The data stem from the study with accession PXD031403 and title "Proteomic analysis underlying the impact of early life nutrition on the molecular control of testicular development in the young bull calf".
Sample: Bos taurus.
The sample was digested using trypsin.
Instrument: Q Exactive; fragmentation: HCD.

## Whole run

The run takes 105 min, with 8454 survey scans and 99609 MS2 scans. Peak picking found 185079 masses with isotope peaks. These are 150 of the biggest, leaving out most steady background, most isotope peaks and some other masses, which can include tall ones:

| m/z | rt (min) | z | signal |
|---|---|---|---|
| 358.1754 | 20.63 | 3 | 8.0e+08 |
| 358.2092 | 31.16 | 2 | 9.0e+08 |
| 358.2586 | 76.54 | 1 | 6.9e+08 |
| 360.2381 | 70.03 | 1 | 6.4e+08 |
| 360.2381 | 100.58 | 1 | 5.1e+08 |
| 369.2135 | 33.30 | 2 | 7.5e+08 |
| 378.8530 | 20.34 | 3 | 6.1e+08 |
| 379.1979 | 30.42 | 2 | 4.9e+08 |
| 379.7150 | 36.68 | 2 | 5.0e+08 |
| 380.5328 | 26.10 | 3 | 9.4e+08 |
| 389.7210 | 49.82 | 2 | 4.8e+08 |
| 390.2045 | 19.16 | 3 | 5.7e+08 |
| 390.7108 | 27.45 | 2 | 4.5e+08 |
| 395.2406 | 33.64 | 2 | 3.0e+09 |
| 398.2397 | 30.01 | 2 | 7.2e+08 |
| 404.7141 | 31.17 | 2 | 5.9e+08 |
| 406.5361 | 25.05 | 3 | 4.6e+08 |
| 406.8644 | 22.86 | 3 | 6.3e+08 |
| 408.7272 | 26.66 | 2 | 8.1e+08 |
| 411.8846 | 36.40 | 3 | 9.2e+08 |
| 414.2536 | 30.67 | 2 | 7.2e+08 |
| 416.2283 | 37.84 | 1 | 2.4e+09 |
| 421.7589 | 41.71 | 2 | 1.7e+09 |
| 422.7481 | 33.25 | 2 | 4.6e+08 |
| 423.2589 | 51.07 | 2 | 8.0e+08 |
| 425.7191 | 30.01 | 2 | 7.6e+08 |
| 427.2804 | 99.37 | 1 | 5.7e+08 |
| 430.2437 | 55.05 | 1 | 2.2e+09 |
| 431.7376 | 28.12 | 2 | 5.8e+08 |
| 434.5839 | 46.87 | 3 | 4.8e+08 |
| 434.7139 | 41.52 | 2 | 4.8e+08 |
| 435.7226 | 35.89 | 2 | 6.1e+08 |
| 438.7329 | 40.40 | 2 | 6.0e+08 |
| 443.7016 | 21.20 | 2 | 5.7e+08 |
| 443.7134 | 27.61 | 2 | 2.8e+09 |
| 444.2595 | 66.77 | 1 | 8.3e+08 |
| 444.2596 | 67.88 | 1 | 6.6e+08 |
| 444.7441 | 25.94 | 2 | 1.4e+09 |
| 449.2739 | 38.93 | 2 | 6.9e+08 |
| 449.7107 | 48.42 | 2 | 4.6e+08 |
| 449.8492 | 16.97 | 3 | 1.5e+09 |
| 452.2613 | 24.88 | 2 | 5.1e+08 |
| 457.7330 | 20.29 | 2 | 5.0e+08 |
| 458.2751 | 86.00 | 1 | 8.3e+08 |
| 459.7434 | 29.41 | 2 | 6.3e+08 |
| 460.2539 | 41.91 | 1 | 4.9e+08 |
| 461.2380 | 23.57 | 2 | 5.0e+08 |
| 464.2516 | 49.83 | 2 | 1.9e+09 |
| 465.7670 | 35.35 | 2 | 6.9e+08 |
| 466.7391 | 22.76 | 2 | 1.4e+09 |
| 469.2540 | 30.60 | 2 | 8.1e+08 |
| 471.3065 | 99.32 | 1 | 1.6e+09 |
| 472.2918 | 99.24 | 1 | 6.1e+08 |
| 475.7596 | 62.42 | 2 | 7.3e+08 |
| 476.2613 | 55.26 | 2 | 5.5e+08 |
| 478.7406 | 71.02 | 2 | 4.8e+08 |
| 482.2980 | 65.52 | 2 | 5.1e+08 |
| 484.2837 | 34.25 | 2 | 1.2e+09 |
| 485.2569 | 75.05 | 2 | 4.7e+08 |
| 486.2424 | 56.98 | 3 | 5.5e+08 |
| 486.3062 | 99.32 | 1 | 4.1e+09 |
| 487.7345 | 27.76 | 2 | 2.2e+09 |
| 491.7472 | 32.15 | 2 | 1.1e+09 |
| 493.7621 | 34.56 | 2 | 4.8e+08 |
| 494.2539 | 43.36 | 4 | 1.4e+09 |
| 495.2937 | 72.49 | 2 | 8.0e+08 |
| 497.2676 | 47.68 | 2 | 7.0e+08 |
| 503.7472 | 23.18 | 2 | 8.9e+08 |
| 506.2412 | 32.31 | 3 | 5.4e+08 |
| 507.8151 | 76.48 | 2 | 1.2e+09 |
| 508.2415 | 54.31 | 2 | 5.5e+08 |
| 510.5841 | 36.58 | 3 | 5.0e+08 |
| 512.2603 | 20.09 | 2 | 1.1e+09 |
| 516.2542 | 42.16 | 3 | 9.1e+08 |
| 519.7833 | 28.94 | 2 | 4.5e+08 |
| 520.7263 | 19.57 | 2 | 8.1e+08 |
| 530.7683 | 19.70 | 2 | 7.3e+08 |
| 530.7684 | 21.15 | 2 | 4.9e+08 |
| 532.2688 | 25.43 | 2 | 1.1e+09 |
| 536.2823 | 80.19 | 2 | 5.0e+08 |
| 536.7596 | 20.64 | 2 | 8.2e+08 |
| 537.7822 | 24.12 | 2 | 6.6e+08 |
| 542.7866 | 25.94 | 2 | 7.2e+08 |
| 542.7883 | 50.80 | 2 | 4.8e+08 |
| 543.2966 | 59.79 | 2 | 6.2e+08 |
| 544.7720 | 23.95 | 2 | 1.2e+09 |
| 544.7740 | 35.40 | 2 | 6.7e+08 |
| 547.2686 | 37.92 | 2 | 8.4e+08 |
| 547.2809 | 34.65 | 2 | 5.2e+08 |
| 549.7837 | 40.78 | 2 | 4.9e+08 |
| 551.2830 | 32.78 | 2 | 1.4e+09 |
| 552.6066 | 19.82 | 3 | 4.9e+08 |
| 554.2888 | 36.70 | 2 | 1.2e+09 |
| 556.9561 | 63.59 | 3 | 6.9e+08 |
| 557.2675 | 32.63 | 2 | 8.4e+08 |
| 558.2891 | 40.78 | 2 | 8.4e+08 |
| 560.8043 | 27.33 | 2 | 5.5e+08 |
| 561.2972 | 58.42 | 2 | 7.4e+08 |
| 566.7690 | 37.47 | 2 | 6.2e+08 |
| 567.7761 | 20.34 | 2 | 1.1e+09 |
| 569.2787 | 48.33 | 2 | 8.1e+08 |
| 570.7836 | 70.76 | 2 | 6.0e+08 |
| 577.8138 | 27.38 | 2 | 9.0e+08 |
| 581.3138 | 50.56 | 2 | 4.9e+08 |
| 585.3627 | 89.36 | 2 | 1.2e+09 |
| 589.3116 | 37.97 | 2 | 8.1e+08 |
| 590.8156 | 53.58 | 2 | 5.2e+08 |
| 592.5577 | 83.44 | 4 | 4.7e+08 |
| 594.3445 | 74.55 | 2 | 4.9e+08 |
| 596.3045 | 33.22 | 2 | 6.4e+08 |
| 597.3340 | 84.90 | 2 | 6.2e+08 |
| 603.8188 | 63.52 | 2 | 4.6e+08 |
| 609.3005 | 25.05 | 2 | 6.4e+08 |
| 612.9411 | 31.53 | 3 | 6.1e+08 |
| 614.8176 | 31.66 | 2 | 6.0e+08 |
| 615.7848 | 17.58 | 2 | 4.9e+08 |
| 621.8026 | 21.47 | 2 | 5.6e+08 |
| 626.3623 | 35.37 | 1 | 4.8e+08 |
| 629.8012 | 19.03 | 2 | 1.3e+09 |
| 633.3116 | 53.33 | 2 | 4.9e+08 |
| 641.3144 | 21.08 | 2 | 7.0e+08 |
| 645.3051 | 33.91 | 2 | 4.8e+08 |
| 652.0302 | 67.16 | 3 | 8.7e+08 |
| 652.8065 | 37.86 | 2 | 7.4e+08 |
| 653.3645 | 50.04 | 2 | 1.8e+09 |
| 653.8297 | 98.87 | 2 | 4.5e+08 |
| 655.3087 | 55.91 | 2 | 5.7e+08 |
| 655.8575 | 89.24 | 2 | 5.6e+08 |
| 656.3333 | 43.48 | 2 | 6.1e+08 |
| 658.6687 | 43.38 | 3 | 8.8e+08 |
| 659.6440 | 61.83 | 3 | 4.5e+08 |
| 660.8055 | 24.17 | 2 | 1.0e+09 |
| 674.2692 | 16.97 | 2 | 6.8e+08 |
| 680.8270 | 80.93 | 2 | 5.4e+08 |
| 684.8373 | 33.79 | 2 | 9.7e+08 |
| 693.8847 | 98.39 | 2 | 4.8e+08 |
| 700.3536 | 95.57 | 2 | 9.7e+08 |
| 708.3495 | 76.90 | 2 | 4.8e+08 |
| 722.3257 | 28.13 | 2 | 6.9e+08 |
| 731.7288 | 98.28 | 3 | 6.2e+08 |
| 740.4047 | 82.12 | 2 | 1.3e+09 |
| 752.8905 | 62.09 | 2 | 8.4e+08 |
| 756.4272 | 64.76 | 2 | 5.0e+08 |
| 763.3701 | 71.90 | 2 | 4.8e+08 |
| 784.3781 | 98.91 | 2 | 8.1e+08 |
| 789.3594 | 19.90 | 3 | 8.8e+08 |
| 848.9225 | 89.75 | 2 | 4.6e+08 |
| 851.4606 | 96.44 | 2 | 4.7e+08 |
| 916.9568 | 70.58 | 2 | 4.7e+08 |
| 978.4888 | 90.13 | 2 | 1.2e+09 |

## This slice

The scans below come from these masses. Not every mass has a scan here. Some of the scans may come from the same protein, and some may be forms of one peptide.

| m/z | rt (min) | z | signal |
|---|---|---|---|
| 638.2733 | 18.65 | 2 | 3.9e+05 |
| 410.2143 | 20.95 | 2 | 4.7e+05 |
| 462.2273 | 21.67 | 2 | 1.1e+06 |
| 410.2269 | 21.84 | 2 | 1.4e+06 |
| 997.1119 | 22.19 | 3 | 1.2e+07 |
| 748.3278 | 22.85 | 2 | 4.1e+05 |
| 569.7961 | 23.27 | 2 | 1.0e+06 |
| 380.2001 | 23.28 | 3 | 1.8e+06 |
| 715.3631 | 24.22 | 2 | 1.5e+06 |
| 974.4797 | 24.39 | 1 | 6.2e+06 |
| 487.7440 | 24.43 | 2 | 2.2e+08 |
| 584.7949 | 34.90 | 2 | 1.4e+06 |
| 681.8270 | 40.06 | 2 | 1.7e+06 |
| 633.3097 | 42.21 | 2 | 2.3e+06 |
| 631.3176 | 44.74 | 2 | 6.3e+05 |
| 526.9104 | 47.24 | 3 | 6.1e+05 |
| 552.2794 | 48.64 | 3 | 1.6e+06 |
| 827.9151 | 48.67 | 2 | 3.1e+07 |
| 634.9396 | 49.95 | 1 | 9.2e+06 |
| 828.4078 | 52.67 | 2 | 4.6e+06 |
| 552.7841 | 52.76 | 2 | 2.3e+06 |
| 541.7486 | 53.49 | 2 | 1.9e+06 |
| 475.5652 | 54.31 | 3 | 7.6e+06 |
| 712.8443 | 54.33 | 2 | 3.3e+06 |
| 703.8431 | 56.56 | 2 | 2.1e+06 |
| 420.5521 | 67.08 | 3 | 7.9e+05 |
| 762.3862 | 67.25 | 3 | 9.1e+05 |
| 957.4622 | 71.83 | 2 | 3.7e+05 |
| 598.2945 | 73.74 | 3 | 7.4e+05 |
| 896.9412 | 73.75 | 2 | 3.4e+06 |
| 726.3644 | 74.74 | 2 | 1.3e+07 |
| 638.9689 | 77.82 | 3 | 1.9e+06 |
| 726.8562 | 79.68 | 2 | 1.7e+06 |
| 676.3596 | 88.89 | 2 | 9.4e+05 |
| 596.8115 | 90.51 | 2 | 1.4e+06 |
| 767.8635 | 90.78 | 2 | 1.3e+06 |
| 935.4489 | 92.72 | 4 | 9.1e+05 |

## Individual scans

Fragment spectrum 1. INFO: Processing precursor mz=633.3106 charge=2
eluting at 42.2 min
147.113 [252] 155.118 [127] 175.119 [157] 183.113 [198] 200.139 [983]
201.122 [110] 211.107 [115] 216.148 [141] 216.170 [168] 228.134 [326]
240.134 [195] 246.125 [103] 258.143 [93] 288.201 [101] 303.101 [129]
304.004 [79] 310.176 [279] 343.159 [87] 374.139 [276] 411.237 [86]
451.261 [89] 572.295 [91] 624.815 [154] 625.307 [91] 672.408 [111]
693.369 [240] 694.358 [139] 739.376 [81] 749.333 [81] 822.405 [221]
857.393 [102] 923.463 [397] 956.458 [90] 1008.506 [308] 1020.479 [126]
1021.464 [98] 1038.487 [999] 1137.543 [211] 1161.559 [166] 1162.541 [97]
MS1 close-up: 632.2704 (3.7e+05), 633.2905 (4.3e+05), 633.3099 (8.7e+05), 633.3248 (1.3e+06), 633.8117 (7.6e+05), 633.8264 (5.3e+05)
Fragment assignments: 175.119 [y1 +R], 288.201 [y2 +L], 451.261 [y3 +Y], 693.369 [y5 +NQ], 822.405 [y6 +E], 923.463 [y7 +T], 1038.487 [y8 +D], 228.134 [b2 +NL], 343.159 [b3 +D], 1020.479 [y8-H2O], 1021.464 [y8-NH3], 211.107 [b2-NH3], 200.139 [a2]
Best match: NLDTENQYLR (99%)

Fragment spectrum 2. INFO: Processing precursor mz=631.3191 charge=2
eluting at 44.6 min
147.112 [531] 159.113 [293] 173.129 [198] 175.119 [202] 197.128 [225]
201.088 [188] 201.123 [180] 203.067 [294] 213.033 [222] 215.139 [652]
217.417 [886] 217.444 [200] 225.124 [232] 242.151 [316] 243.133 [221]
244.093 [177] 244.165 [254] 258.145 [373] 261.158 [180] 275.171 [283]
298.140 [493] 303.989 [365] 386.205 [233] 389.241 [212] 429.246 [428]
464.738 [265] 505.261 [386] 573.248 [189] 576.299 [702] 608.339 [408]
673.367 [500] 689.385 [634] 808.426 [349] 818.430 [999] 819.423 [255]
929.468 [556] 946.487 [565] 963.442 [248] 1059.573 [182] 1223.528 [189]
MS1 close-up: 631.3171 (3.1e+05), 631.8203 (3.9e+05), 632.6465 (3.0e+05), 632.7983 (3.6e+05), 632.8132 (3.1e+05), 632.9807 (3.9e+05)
Fragment assignments: 147.112 [y1 +K], 275.171 [y2 +Q], 505.261 [y4 +TE], 576.299 [y5 +A], 689.385 [y6 +L], 818.430 [y7 +E], 946.487 [y8 +Q], 1059.573 [y9 +L], 203.067 [b2 +DS], 573.248 [b5 +LQE], 258.145 [y2-NH3], 386.205 [y3-H2O], 929.468 [y8-NH3], 464.738 [y8-H2O²⁺], 298.140 [b3-H2O], 173.129 [int SL-CO], 201.123 [int SL], 215.139 [int EL-CO], 225.124 [int EL-H2O], 242.151 [int LQ], 243.133 [int EL]
Best match: DSLQELATEQK (99%)

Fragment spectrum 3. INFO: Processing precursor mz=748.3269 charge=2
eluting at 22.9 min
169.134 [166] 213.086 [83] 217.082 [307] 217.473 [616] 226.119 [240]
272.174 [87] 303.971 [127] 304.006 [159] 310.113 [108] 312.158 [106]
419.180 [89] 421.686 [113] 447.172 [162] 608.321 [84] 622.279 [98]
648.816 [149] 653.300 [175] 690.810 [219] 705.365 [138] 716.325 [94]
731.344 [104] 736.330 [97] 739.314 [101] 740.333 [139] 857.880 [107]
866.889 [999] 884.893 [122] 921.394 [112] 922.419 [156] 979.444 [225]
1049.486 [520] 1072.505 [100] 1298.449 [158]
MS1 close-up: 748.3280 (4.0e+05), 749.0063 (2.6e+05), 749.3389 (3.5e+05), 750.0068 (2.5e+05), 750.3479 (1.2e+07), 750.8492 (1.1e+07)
Fragment assignments: 1049.486 [y8], 622.279 [y10²⁺ +GH], 690.810 [y11²⁺ +H], 310.113 [b3 +DHG], 447.172 [b4 +H], 419.180 [a4], 739.314 [p-H2O²⁺]
Best match: DHGHPHESYNFR (90%)

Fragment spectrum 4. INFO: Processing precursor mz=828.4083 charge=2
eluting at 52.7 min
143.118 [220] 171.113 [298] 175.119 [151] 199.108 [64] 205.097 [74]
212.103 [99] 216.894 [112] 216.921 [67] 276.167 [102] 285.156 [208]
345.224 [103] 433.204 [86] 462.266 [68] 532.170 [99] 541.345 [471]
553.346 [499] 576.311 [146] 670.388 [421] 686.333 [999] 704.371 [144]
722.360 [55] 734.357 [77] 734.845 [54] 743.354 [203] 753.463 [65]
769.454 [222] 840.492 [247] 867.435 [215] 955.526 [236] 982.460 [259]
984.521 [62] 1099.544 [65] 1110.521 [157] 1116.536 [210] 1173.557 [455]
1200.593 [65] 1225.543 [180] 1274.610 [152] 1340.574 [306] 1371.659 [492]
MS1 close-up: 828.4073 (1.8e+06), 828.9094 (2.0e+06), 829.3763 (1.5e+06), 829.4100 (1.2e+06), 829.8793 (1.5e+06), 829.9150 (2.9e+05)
Fragment assignments: no assignments
Best match: unidentified

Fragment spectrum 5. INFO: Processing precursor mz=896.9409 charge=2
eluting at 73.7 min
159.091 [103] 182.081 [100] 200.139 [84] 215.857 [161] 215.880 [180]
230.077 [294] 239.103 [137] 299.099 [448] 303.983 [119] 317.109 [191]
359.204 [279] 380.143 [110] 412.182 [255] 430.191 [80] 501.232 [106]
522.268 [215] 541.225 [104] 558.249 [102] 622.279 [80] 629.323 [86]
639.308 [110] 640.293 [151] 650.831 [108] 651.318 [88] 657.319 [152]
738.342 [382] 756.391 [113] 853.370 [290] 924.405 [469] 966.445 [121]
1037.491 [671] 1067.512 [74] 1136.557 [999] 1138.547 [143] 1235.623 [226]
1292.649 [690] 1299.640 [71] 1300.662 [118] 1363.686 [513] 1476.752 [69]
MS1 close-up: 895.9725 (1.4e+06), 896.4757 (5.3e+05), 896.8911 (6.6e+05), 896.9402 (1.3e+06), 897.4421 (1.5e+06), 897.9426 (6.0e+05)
Fragment assignments: 359.204 [y3 +PSR], 522.268 [y4 +Y], 738.342 [y6 +SE], 853.370 [y7 +D], 924.405 [y8 +A], 1037.491 [y9 +I], 1136.557 [y10 +V], 1235.623 [y11 +V], 1292.649 [y12 +G], 1363.686 [y13 +A], 230.077 [b2 +ND], 317.109 [b3 +S], 430.191 [b4 +L], 501.232 [b5 +A], 558.249 [b6 +G], 657.319 [b7 +V], 756.391 [b8 +V], 299.099 [b3-H2O], 412.182 [b4-H2O], 541.225 [b6-NH3], 639.308 [b7-H2O], 640.293 [b7-NH3], 629.323 [a7], 380.143 [int SEY]
Best match: NDSLAGVVIADSEYPSR (99%)

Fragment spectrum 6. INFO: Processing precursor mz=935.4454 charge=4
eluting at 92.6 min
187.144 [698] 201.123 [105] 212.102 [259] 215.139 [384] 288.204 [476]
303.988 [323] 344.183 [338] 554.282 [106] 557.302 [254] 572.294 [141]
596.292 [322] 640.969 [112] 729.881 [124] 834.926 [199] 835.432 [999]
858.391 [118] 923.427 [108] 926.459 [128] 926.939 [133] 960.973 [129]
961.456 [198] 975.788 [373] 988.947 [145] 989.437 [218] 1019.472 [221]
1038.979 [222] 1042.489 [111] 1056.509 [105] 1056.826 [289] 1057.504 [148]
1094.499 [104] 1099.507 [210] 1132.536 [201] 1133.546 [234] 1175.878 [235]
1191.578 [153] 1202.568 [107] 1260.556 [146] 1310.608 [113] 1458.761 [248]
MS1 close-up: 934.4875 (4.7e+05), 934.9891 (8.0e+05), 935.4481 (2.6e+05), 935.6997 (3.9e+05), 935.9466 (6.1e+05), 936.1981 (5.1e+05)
Fragment assignments: 288.204 [y2 +LR], 557.302 [y5 +PGD], 858.391 [y8 +DGE], 1191.578 [y11 +PHV], 596.292 [y11²⁺], 640.969 [y18³⁺], 1042.489 [y19²⁺ +Y], 975.788 [y27³⁺], 1099.507 [y30³⁺ +EIE], 1132.536 [y31³⁺ +V], 215.139 [b2 +TL], 344.183 [b3 +E], 572.294 [b5 +VE], 554.282 [b5-H2O], 187.144 [a2]
Best match: TLEVEIEPGVRDGMEYPFIGEGEPHVDGEPGDLR (90%)

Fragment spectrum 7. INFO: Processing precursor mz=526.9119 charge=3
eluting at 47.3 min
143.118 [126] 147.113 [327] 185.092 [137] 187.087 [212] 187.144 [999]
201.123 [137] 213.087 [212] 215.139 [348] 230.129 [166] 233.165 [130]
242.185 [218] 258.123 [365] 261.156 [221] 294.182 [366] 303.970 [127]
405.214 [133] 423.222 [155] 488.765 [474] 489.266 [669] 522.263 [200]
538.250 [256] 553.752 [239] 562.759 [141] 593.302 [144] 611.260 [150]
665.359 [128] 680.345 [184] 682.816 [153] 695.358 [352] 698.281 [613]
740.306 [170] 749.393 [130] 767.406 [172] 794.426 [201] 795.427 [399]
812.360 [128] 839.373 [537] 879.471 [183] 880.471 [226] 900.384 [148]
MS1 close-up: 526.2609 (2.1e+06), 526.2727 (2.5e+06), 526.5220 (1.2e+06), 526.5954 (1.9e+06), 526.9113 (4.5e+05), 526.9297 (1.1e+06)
Fragment assignments: 147.113 [y1 +K], 261.156 [y2 +N], 522.263 [y4 +FN], 593.302 [y5 +A], 680.345 [y6 +S]
Best match: DM[Oxidation]EHALSVSAFNNK (90%)

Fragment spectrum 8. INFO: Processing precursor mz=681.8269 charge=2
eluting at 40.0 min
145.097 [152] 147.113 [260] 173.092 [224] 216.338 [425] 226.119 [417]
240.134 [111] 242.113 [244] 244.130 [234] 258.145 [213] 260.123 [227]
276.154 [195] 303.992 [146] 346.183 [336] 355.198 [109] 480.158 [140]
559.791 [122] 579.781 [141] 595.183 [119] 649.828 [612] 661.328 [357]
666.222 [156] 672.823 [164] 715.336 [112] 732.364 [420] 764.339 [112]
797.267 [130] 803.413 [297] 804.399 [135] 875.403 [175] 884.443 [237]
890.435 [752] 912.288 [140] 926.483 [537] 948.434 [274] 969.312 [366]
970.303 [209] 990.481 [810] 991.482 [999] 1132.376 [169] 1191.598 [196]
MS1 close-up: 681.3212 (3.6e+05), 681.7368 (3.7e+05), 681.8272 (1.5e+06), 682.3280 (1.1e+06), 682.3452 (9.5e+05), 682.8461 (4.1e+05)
Fragment assignments: no assignments
Best match: not identified
Part of the spectrum fits: TASLTSAASIDGNR, charge 2, m/z 682.34; its peaks: 173.092 [b2], 260.123 [b3], 346.183 [y3], 661.328 [y6], 732.364 [y7], 890.435 [y9], 991.482 [y10], 1191.598 [y12]

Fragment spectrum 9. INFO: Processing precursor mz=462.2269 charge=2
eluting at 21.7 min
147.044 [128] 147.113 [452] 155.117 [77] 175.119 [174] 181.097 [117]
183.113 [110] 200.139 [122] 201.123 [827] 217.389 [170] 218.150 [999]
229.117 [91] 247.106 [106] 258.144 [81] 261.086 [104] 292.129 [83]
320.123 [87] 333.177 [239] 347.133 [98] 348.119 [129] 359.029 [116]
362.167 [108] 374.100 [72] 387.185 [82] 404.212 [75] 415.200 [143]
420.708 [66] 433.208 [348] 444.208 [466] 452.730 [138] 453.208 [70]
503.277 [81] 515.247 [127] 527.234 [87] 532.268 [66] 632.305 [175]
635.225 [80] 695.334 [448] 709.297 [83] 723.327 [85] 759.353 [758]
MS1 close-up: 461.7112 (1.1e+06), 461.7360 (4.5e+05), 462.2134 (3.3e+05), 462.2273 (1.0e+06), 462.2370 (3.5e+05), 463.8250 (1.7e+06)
Fragment assignments: 147.113 [y1 +K], 404.212 [y3 +QE], 532.268 [y4 +Q], 695.334 [y5 +Y], 229.117 [b2 +DL], 258.144 [y2-H2O], 387.185 [y3-NH3], 515.247 [y4-NH3], 201.123 [a2]
Best match: DLYQQEK (95%)

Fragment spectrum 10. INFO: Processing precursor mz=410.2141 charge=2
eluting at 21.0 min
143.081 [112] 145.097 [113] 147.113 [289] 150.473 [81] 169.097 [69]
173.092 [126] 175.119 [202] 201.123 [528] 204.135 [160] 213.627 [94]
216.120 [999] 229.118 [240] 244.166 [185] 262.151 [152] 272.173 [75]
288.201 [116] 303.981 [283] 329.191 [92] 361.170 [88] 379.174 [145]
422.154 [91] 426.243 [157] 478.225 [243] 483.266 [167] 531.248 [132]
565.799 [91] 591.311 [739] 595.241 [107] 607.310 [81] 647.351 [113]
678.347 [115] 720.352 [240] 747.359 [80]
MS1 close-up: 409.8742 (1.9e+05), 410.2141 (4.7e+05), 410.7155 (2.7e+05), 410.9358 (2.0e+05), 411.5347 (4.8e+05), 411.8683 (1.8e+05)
Fragment assignments: 175.119 [y1 +R], 262.151 [y2 +S], 478.225 [y4 +SE], 591.311 [y5 +L], 720.352 [y6 +E], 229.118 [b2 +VE], 201.123 [a2]
Best match: VELSESR (85%) or other (15%)

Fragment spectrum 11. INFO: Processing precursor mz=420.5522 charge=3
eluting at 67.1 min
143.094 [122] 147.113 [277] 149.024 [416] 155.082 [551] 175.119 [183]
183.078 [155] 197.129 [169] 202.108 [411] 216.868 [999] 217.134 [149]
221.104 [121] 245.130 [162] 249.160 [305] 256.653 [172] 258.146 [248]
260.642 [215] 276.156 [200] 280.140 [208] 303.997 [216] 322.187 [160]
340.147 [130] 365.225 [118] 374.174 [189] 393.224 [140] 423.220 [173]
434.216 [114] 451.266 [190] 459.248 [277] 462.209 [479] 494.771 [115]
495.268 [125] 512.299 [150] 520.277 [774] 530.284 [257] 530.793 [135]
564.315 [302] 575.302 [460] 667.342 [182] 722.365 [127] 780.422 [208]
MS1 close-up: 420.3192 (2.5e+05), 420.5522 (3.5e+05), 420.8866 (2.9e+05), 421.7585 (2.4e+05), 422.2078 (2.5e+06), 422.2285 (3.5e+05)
Fragment assignments: 147.113 [y1 +K], 276.156 [y2 +E], 423.220 [y3 +F], 520.277 [y4 +P], 260.642 [y4²⁺], 667.342 [y5 +F], 780.422 [y6 +L], 459.248 [y7²⁺ +H], 494.771 [y8²⁺ +A], 530.284 [y9²⁺ +A], 258.146 [y2-H2O], 183.078 [b2-H2O], 462.209 [b5-H2O], 575.302 [b6-H2O], 722.365 [b7-H2O], 217.134 [int FP-CO], 245.130 [int FP], 280.140 [int AAH], 322.187 [int AHL], 374.174 [int PFE], 393.224 [int AAHL]
Best match: EAAAHLFPFEK (99%)

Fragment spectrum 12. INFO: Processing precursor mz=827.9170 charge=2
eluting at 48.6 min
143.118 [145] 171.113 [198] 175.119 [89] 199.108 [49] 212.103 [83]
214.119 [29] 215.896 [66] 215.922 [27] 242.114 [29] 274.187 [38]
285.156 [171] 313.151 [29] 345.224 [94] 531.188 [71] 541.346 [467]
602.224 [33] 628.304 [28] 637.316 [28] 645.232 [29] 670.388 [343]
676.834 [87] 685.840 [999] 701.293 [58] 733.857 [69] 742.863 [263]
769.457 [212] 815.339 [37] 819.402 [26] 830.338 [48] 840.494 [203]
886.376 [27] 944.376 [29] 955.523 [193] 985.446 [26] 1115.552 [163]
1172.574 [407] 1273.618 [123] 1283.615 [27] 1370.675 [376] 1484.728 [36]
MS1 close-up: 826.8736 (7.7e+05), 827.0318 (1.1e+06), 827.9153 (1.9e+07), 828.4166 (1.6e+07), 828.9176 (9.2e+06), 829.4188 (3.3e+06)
Fragment assignments: 175.119 [y1 +R], 274.187 [y2 +V], 345.224 [y3 +A], 541.346 [y5 +PV], 670.388 [y6 +E], 769.457 [y7 +V], 840.494 [y8 +A], 955.523 [y9 +D], 1115.552 [y10 +C[Carbamidomethyl]], 1172.574 [y11 +G], 1273.618 [y12 +T], 637.316 [y12²⁺], 1370.675 [y13 +P], 685.840 [y13²⁺], 1484.728 [y14 +N], 742.863 [y14²⁺], 171.113 [b2 +AV], 285.156 [b3 +N], 815.339 [b8], 886.376 [b9 +A], 985.446 [b10 +V], 628.304 [y12-H2O²⁺], 676.834 [y13-H2O²⁺], 733.857 [y14-H2O²⁺], 143.118 [a2], 819.402 [p-NH3²⁺], 199.108 [int PT], 212.103 [int NP], 214.119 [int VN], 313.151 [int NPT], 531.188 [int PTGC[Carbamidomethyl]D], 602.224 [int PTGC[Carbamidomethyl]DA]
Best match: AVNPTGC[Carbamidomethyl]DAVEPVAVR (99%)

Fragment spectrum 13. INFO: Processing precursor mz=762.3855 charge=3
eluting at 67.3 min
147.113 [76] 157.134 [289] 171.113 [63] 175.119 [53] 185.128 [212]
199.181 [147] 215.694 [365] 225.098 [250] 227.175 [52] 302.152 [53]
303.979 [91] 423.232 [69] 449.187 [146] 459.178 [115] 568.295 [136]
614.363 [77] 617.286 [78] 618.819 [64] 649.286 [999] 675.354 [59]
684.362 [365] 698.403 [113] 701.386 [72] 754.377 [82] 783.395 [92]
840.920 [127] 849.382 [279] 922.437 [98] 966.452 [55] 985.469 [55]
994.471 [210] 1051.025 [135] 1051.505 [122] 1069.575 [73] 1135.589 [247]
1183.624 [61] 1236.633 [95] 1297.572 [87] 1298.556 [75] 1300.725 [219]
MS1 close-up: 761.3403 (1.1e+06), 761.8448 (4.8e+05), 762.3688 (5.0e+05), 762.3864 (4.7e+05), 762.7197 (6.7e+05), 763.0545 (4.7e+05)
Fragment assignments: 175.119 [y1 +R], 614.363 [y5], 701.386 [y6 +S], 1135.589 [y10], 568.295 [y10²⁺], 1236.633 [y11 +T], 618.819 [y11²⁺], 675.354 [y12²⁺ +L], 783.395 [y14²⁺ +SE], 840.920 [y15²⁺ +D], 922.437 [y16²⁺ +Y], 994.471 [y18²⁺ +GS], 1051.025 [y19²⁺ +L], 185.128 [b2 +AI], 684.362 [y6-NH3], 985.469 [y18-H2O²⁺], 157.134 [a2]
Best match: AILGSYDSELTPAEHSPQLTR (99%)

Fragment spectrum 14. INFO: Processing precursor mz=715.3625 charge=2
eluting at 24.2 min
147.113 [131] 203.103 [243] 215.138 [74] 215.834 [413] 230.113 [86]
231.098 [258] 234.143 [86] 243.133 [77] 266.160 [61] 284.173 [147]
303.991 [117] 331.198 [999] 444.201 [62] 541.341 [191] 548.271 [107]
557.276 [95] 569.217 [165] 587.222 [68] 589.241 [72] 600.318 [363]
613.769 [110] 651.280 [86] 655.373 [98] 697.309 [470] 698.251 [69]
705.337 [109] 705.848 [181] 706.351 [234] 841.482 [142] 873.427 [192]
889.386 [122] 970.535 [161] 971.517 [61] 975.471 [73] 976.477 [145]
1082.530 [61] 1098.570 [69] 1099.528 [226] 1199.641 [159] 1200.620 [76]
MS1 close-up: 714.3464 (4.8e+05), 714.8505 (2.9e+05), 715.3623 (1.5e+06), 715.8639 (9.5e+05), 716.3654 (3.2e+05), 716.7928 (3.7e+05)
Fragment assignments: no assignments
Best match: unknown

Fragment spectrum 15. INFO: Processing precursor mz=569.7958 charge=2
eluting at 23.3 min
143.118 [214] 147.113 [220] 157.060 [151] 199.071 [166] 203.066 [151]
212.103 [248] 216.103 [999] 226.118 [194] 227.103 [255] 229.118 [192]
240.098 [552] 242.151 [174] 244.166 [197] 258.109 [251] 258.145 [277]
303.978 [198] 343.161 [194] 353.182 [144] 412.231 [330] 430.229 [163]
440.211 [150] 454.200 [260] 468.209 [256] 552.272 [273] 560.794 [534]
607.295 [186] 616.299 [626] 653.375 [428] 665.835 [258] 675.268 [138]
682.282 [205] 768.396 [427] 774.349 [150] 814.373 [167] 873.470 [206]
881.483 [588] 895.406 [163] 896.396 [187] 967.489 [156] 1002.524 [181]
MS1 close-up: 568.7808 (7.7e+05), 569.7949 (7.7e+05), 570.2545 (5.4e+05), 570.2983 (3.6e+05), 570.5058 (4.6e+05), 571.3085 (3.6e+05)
Fragment assignments: 147.113 [y1 +K], 412.231 [y3 +HQ], 653.375 [y5 +LQ], 768.396 [y6 +D], 881.483 [y7 +L], 258.109 [b2 +EQ], 258.145 [y2-NH3], 240.098 [b2-H2O], 353.182 [b3-H2O], 468.209 [b4-H2O], 560.794 [p-H2O²⁺]
Best match: EQLDLQHQK (99%)

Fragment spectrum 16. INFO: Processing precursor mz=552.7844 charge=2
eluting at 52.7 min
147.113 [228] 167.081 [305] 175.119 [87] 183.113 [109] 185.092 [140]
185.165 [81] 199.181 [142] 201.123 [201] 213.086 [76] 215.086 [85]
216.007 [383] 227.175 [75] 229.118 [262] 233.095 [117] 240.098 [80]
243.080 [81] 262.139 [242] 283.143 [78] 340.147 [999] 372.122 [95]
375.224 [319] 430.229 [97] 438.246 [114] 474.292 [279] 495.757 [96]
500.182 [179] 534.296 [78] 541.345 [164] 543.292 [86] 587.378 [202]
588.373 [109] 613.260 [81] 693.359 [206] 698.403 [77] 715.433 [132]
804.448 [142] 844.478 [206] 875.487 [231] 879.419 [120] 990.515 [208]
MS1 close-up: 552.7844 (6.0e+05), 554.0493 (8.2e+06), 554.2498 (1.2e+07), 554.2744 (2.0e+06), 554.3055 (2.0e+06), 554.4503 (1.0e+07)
Fragment assignments: 147.113 [y1 +K], 262.139 [y2 +D], 375.224 [y3 +L], 474.292 [y4 +V], 587.378 [y5 +L], 715.433 [y6 +Q], 844.478 [y7 +E], 698.403 [y6-NH3], 243.080 [b2-H2O], 372.122 [b3-H2O], 500.182 [b4-H2O], 613.260 [b5-H2O], 233.095 [a2]
Best match: EMEQLVLDK (99%)

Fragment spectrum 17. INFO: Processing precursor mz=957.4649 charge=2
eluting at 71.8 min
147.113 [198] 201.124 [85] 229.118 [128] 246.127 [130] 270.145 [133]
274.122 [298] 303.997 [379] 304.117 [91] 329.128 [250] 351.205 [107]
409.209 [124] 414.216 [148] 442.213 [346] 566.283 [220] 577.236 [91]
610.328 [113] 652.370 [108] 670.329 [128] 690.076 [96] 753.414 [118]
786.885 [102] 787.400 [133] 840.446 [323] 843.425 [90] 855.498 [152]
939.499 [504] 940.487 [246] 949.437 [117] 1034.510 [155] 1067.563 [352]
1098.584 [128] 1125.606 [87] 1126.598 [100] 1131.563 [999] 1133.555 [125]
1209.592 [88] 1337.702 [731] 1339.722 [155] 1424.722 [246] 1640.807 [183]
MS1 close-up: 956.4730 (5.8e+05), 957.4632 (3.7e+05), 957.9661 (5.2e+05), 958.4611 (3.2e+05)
Fragment assignments: 147.113 [y1 +K], 652.370 [y6], 753.414 [y7 +T], 840.446 [y8 +S], 939.499 [y9 +V], 1125.606 [y11 +SV], 1337.702 [y13 +PD], 1424.722 [y14 +S], 1640.807 [y16 +SE], 274.122 [b2 +LC[Carbamidomethyl]], 577.236 [b5 +SES], 246.127 [a2]
Best match: LC[Carbamidomethyl]SESPDSVVSTTGFSIK (99%)

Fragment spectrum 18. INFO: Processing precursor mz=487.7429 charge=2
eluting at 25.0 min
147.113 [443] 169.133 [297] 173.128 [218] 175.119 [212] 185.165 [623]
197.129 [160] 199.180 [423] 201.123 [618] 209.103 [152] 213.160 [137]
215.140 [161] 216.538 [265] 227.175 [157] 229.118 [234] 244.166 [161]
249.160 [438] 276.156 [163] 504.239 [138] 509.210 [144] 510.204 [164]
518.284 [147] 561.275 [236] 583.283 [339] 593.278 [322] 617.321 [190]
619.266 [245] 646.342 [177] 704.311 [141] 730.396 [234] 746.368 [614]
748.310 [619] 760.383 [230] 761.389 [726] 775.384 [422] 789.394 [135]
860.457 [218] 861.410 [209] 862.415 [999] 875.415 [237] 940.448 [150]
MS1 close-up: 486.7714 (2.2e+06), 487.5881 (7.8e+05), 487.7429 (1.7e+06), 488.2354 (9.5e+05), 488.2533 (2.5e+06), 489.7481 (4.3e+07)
Fragment assignments: 175.119 [y1 +R], 504.239 [y4 +EAE], 617.321 [y5 +L], 746.368 [y6 +E], 875.415 [y7 +E], 229.118 [b2 +VE], 201.123 [a2]
Best match: VEELEAER (99%)

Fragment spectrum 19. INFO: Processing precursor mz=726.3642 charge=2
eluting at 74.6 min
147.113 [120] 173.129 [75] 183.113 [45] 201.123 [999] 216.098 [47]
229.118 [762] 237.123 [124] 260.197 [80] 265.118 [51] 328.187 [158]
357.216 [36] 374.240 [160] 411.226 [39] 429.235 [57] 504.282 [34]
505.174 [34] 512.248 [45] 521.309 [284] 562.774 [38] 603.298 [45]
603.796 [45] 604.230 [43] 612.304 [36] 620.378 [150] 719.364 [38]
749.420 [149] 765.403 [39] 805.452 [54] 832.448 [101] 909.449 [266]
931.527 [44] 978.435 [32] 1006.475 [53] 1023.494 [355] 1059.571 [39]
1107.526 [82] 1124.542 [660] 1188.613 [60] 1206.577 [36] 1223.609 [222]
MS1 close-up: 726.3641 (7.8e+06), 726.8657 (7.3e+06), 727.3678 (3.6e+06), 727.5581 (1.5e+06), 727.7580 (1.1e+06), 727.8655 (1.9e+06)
Fragment assignments: 147.113 [y1 +K], 260.197 [y2 +L], 374.240 [y3 +N], 521.309 [y4 +F], 620.378 [y5 +V], 749.420 [y6 +E], 909.449 [y7 +C[Carbamidomethyl]], 1023.494 [y8 +N], 512.248 [y8²⁺], 1124.542 [y9 +T], 562.774 [y9²⁺], 1223.609 [y10 +V], 612.304 [y10²⁺], 229.118 [b2 +DI], 328.187 [b3 +V], 429.235 [b4 +T], 357.216 [y3-NH3], 504.282 [y4-NH3], 1006.475 [y8-NH3], 1206.577 [y10-NH3], 603.298 [y10-H2O²⁺], 603.796 [y10-NH3²⁺], 411.226 [b4-H2O], 201.123 [a2], 216.098 [int TN], 505.174 [int TNC[Carbamidomethyl]E]
Best match: DIVTNC[Carbamidomethyl]EVFNLK (99%)

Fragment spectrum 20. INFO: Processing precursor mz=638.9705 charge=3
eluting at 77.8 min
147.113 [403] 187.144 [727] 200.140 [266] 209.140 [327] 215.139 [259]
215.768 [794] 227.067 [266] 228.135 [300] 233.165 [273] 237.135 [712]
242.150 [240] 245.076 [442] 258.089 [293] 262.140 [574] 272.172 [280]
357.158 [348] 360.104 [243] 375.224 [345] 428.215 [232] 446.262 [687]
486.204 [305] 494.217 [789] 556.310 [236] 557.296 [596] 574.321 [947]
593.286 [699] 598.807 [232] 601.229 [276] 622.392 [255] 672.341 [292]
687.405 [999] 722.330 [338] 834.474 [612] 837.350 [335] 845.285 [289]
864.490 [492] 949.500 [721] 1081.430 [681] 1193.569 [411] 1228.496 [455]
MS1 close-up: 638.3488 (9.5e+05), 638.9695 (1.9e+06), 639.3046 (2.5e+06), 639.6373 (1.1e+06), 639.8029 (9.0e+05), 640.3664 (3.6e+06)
Fragment assignments: 147.113 [y1 +K], 262.140 [y2 +D], 375.224 [y3 +L], 446.262 [y4 +A], 574.321 [y5 +Q], 687.405 [y6 +I], 834.474 [y7 +F], 949.500 [y8 +D], 1193.569 [y10 +DE], 237.135 [b2 +HV], 494.217 [b4 +PC[Carbamidomethyl]], 593.286 [b5 +V], 722.330 [b6 +E], 837.350 [b7 +D], 1081.430 [b9 +ED], 1228.496 [b10 +F], 556.310 [y5-H2O], 557.296 [y5-NH3], 209.140 [a2], 227.067 [int ED-H2O], 242.150 [int IQ], 245.076 [int ED], 258.089 [int PC[Carbamidomethyl]], 357.158 [int VPC[Carbamidomethyl]], 360.104 [int DED], 428.215 [int QALD], 486.204 [int PC[Carbamidomethyl]VE], 601.229 [int PC[Carbamidomethyl]VED]
Best match: HVPC[Carbamidomethyl]VEDEDFIQALDK (99%)

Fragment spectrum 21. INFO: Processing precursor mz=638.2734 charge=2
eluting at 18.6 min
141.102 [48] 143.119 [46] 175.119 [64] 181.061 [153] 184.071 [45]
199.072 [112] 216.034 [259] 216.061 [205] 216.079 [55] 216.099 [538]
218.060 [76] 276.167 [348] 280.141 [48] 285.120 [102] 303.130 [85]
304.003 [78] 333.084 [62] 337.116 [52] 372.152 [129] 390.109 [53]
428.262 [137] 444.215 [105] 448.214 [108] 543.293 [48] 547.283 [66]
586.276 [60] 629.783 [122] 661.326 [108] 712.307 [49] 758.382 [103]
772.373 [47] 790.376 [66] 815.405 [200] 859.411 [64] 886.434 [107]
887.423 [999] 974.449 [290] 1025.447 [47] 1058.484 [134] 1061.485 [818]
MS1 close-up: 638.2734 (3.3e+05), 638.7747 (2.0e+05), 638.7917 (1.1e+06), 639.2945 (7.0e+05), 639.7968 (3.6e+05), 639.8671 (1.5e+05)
Fragment assignments: 175.119 [y1 +R], 428.262 [y4 +GPV], 543.293 [y5 +D], 758.382 [y8 +GSA], 815.405 [y9 +G], 886.434 [y10 +A], 1058.484 [y12 +GD], 218.060 [b2 +GC[Carbamidomethyl]], 390.109 [b4 +GD]
Best match: GC[Carbamidomethyl]GDAGGSADGPVR (90%)
Apparently also in the isolation window: SQSSPENVGDTR, charge 2, m/z 638.79; its peaks: 216.099 [b2], 276.167 [y2], 303.130 [b3], 448.214 [y4], 547.283 [y5], 661.326 [y6], 790.376 [y7], 887.423 [y8], 1061.485 [y10]

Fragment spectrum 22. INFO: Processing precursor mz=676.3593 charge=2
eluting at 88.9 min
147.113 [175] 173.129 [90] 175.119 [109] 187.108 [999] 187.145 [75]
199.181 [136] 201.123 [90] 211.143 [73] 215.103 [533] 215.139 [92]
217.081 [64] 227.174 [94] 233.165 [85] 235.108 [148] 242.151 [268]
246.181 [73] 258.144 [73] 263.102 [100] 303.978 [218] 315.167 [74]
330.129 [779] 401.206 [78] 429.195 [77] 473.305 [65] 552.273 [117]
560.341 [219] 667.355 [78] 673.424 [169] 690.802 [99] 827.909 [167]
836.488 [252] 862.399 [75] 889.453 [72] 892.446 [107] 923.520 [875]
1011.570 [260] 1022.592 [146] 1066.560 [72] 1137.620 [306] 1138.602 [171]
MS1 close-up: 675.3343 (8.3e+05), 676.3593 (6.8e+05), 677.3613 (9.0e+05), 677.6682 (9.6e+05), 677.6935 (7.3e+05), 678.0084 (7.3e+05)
Fragment assignments: 147.113 [y1 +K], 246.181 [y2 +V], 473.305 [y4 +NL], 560.341 [y5 +S], 673.424 [y6 +L], 836.488 [y7 +Y], 923.520 [y8 +S], 1022.592 [y9 +V], 1137.620 [y10 +D], 215.103 [b2 +DV], 330.129 [b3 +D], 429.195 [b4 +V], 187.108 [a2], 401.206 [a4], 667.355 [p-H2O²⁺], 173.129 [int LS-CO], 201.123 [int LS], 315.167 [int LSN]
Best match: DVDVSYLSNLVK (99%)

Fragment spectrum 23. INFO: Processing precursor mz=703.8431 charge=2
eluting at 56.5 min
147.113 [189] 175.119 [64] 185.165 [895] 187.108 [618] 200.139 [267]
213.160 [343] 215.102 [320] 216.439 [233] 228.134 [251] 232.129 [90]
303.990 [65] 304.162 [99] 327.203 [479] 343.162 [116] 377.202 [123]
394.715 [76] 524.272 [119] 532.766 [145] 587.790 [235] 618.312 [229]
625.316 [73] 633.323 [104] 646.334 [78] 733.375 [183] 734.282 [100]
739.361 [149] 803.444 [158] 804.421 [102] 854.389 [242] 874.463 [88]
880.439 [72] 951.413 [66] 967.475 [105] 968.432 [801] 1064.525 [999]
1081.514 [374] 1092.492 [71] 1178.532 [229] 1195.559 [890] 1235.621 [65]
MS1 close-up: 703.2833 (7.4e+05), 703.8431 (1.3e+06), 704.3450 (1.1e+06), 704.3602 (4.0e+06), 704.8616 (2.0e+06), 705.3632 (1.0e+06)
Fragment assignments: 147.113 [y1 +K], 646.334 [y6], 733.375 [y7 +S], 880.439 [y8 +F], 967.475 [y9 +S], 1064.525 [y10 +P], 532.766 [y10²⁺], 215.102 [b2 +DV], 343.162 [b3 +Q], 200.139 [y2-H2O], 587.790 [y11-H2O²⁺], 187.108 [a2]
Best match: DVQPSFSAEDIAK (99%)
Apparently also in the isolation window: VINLNDNTFTEK, charge 2, m/z 704.36; its peaks: 213.160 [b2], 327.203 [b3], 377.202 [y3], 524.272 [y4], 625.316 [y5], 739.361 [y6], 854.389 [y7], 968.432 [y8], 1081.514 [y9], 1195.559 [y10]

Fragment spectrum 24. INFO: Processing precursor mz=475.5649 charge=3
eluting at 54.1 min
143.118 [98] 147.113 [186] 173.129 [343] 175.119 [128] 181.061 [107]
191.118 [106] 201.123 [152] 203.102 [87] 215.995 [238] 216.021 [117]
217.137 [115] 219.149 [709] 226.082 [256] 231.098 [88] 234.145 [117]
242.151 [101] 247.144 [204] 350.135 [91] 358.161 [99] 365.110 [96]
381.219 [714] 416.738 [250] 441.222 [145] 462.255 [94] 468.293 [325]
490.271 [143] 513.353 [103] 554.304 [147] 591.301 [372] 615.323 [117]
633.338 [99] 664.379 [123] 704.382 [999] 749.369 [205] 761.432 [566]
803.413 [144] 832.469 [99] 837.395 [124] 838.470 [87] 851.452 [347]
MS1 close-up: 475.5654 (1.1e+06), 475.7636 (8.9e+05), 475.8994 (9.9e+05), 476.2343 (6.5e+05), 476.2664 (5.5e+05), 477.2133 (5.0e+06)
Fragment assignments: 147.113 [y1 +K], 664.379 [y5], 761.432 [y6 +P], 381.219 [y6²⁺], 832.469 [y7 +A], 416.738 [y7²⁺], 490.271 [y8²⁺ +F], 591.301 [y10²⁺ +SD], 226.082 [b2-H2O], 350.135 [int SDF], 615.323 [int PFRVD]
Best match: ENSDFAPFRVDK (99%)

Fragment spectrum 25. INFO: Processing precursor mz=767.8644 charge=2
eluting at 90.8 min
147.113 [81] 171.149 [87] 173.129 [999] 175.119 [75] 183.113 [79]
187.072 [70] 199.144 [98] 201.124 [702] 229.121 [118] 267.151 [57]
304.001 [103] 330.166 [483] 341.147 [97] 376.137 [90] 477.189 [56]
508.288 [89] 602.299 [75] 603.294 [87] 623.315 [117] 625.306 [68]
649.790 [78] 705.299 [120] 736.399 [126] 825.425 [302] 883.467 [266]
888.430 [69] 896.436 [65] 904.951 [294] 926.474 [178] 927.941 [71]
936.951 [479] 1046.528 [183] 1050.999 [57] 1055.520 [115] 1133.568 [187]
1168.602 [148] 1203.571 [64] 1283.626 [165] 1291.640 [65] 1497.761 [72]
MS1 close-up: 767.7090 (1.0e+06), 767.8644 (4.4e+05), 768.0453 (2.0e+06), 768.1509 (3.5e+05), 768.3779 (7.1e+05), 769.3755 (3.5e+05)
Fragment assignments: 175.119 [y1 +R], 508.288 [y4 +FSV], 623.315 [y5 +D], 736.399 [y6 +L], 883.467 [y7 +F], 1046.528 [y8 +Y], 1133.568 [y9 +S], 1291.640 [y11 +GT]
Best match: GGEGTSYFLDFSVR (99%)
Apparently also in the isolation window: TVEVPMM[Oxidation]TLDLETPYFRDK, charge 3, m/z 767.71; its peaks: 147.113 [y1], 201.124 [b2], 330.166 [b3], 825.425 [y6], 926.474 [y7], 1055.520 [y8], 1168.602 [y9], 1283.626 [y10], 1497.761 [y12]

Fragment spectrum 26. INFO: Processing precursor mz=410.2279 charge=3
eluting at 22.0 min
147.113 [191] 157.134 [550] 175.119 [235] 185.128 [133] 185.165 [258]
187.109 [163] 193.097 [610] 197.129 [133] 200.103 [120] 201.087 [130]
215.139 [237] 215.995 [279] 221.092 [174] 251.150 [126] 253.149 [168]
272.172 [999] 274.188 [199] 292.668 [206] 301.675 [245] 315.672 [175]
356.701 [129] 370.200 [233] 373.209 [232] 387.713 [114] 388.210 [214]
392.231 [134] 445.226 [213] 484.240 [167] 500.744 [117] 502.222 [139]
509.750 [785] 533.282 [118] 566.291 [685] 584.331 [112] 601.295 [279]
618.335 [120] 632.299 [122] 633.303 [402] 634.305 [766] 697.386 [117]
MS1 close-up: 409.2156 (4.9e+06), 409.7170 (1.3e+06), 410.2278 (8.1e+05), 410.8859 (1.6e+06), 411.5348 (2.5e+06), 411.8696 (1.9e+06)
Fragment assignments: 175.119 [y1 +R], 272.172 [y2 +P], 387.713 [y6²⁺], 618.335 [b5], 601.295 [b5-NH3]
Best match: QTKPYELPPR (35%) or other (65%)

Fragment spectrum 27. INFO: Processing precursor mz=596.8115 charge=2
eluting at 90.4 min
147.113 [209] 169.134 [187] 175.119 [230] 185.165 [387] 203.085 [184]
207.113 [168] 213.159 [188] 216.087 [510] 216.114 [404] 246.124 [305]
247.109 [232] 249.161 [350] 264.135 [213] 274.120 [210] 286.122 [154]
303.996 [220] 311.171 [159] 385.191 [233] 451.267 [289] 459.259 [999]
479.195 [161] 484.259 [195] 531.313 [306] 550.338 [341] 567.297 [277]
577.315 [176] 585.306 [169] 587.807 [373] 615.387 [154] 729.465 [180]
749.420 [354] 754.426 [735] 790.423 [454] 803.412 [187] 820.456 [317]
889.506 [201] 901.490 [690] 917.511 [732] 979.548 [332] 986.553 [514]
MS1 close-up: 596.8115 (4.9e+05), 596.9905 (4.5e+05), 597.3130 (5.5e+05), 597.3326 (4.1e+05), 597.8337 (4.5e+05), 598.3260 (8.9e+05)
Fragment assignments: 175.119 [y1 +R], 451.267 [y3 +LY], 550.338 [y4 +V], 754.426 [y6 +GF], 901.490 [y7 +F], 274.120 [b2-H2O], 479.195 [b4-NH3], 264.135 [a2], 587.807 [p-H2O²⁺]
Best match: QYFGFVLYR (99%)

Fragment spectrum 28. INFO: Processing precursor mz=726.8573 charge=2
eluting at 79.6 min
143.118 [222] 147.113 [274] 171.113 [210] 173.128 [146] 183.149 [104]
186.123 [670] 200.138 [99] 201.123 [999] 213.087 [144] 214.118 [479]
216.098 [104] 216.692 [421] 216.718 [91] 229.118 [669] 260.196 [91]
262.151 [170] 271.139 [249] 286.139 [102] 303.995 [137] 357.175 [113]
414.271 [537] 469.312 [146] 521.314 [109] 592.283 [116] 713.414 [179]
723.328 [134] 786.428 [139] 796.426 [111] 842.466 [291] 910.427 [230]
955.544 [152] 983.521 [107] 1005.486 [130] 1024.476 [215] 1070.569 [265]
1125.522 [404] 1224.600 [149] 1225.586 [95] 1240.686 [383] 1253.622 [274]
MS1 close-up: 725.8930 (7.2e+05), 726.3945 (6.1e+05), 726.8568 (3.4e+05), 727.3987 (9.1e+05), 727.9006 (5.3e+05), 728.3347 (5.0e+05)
Fragment assignments: 147.113 [y1 +K], 260.196 [y2 +L], 910.427 [y7], 1024.476 [y8 +N], 1125.522 [y9 +T], 1224.600 [y10 +V], 229.118 [b2 +DI], 201.123 [a2]
Best match: DIVTNC[Carbamidomethyl]EVFN[Deamidated]LK (40%) or DIVTN[Deamidated]C[Carbamidomethyl]EVFNLK (30%) or other (30%)
The peaks do not settle the modification site.

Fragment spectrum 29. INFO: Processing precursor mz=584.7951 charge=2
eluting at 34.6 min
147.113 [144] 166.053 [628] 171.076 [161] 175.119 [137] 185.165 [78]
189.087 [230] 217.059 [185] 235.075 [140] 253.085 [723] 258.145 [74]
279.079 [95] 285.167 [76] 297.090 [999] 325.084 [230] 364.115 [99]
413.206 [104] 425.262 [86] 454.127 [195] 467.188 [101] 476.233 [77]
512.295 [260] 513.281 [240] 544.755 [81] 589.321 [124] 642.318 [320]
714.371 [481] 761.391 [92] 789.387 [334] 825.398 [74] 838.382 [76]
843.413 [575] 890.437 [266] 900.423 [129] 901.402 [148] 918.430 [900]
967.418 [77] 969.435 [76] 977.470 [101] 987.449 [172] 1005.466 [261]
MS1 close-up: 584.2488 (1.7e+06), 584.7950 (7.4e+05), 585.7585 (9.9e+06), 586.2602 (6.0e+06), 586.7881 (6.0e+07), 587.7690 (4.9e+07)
Fragment assignments: 147.113 [y1 +K], 843.413 [y8], 838.382 [b8], 825.398 [y8-H2O], 413.206 [y8-H2O²⁺], 1005.466 [b10-NH3]
Best match: VPEPEGQTSPK (30%) or other (70%)

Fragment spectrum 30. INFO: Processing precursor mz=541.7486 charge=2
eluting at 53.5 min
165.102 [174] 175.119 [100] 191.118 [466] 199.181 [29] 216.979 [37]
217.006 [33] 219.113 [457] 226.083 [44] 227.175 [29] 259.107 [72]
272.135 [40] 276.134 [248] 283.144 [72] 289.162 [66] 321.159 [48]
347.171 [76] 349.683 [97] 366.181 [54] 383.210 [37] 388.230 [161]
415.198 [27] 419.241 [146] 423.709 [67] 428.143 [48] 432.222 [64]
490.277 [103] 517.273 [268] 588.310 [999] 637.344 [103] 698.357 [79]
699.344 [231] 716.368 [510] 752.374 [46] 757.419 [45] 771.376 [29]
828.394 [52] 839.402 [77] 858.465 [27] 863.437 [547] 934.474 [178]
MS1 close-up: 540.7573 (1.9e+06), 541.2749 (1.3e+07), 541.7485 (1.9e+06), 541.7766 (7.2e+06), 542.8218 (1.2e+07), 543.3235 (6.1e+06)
Fragment assignments: 175.119 [y1 +R], 419.241 [y3 +PF], 490.277 [y4 +A], 637.344 [y5 +F], 752.374 [y6 +D], 839.402 [y7 +S], 226.083 [b2-H2O], 428.143 [b4-H2O]
Best match: ENSDFAPFR (90%)
Apparently also in the isolation window: FAFQAEVNR, charge 2, m/z 541.27; its peaks: 219.113 [b2], 289.162 [y2], 366.181 [b3], 388.230 [y3], 517.273 [y4], 588.310 [y5], 716.368 [y6], 863.437 [y7], 934.474 [y8]

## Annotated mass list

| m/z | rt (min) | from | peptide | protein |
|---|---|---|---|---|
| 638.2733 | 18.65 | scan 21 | GC[Carbamidomethyl]GDAGGSADGPVR | XPC |
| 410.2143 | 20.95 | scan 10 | VELSESR | MCM3 |
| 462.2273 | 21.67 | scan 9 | DLYQQEK | ATP2C1 |
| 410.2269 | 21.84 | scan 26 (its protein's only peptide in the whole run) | QTKPYELPPR (only a guess) | TMEM232, if the peptide is right (rests on one peptide) |
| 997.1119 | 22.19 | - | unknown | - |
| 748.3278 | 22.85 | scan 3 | DHGHPHESYNFR | BTHRG |
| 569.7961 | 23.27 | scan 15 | EQLDLQHQK | MAD1L1 |
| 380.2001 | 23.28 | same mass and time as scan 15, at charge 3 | EQLDLQHQK | MAD1L1 |
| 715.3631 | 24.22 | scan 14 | unknown | - |
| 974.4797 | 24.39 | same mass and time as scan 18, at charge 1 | VEELEAER | MAD1L1 |
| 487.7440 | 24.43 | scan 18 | VEELEAER | MAD1L1 |
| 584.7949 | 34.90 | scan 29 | VPEPEGQTSPK (only a guess) | PAN2, if the peptide is right |
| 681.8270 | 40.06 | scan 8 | unknown | - |
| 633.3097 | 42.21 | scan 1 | NLDTENQYLR | CCPG1 |
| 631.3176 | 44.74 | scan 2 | DSLQELATEQK | NUP88 |
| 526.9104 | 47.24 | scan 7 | DM[Oxidation]EHALSVSAFNNK | TOR1A |
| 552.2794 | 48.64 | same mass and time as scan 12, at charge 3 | AVNPTGC[Carbamidomethyl]DAVEPVAVR | BTHRG |
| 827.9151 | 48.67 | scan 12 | AVNPTGC[Carbamidomethyl]DAVEPVAVR | BTHRG |
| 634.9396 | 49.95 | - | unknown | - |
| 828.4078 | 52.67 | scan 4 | unknown | - |
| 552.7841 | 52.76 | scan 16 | EMEQLVLDK | SYAP1 |
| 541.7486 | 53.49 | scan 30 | ENSDFAPFR | BTHRG |
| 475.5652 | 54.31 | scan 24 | ENSDFAPFRVDK | BTHRG |
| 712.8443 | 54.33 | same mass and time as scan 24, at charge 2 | ENSDFAPFRVDK | BTHRG |
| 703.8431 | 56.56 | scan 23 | DVQPSFSAEDIAK | MCM3 |
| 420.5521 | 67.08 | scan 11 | EAAAHLFPFEK | XPC |
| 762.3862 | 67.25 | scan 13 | AILGSYDSELTPAEHSPQLTR | MAD1L1 |
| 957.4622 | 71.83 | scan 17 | LC[Carbamidomethyl]SESPDSVVSTTGFSIK | ARL15 |
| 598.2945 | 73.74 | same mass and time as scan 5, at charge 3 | NDSLAGVVIADSEYPSR | YKT6 |
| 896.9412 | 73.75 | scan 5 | NDSLAGVVIADSEYPSR | YKT6 |
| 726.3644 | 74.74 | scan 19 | DIVTNC[Carbamidomethyl]EVFNLK | BTHRG |
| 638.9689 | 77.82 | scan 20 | HVPC[Carbamidomethyl]VEDEDFIQALDK | UPF2 |
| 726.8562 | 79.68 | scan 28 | DIVTNC[Carbamidomethyl]EVFN[Deamidated]LK (only a guess) | BTHRG, if the peptide is right |
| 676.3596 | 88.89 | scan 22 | DVDVSYLSNLVK | XPC |
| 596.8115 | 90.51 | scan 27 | QYFGFVLYR | GLB1 |
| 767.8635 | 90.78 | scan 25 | GGEGTSYFLDFSVR | BTHRG |
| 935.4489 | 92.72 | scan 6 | TLEVEIEPGVRDGMEYPFIGEGEPHVDGEPGDLR | DNAJB11 |

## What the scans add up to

- Scans 3, 12, 19, 24, 25 and 30: 6 peptides of Histidine-rich glycoprotein (BTHRG, Q9BGU1). These scans cover residues 21-36, 171-182, 191-204, 239-250 and 288-299 of its 546 residues. Scan 28 may belong here too.
- Scans 10 and 23: 2 peptides of DNA replication licensing factor MCM3 (MCM3, A4FUD9). These scans cover residues 271-283 and 737-743 of its 808 residues.
- Scans 11, 21 and 22: 3 peptides of p125 (XPC, E1BDJ1). These scans cover residues 50-63, 241-252 and 917-927 of its 928 residues.
- Scans 13, 15 and 18: 3 peptides of Mitotic spindle assembly checkpoint protein MAD1 (MAD1L1, A0A3Q1MWV1). These scans cover residues 254-262, 475-495 and 567-574 of its 779 residues.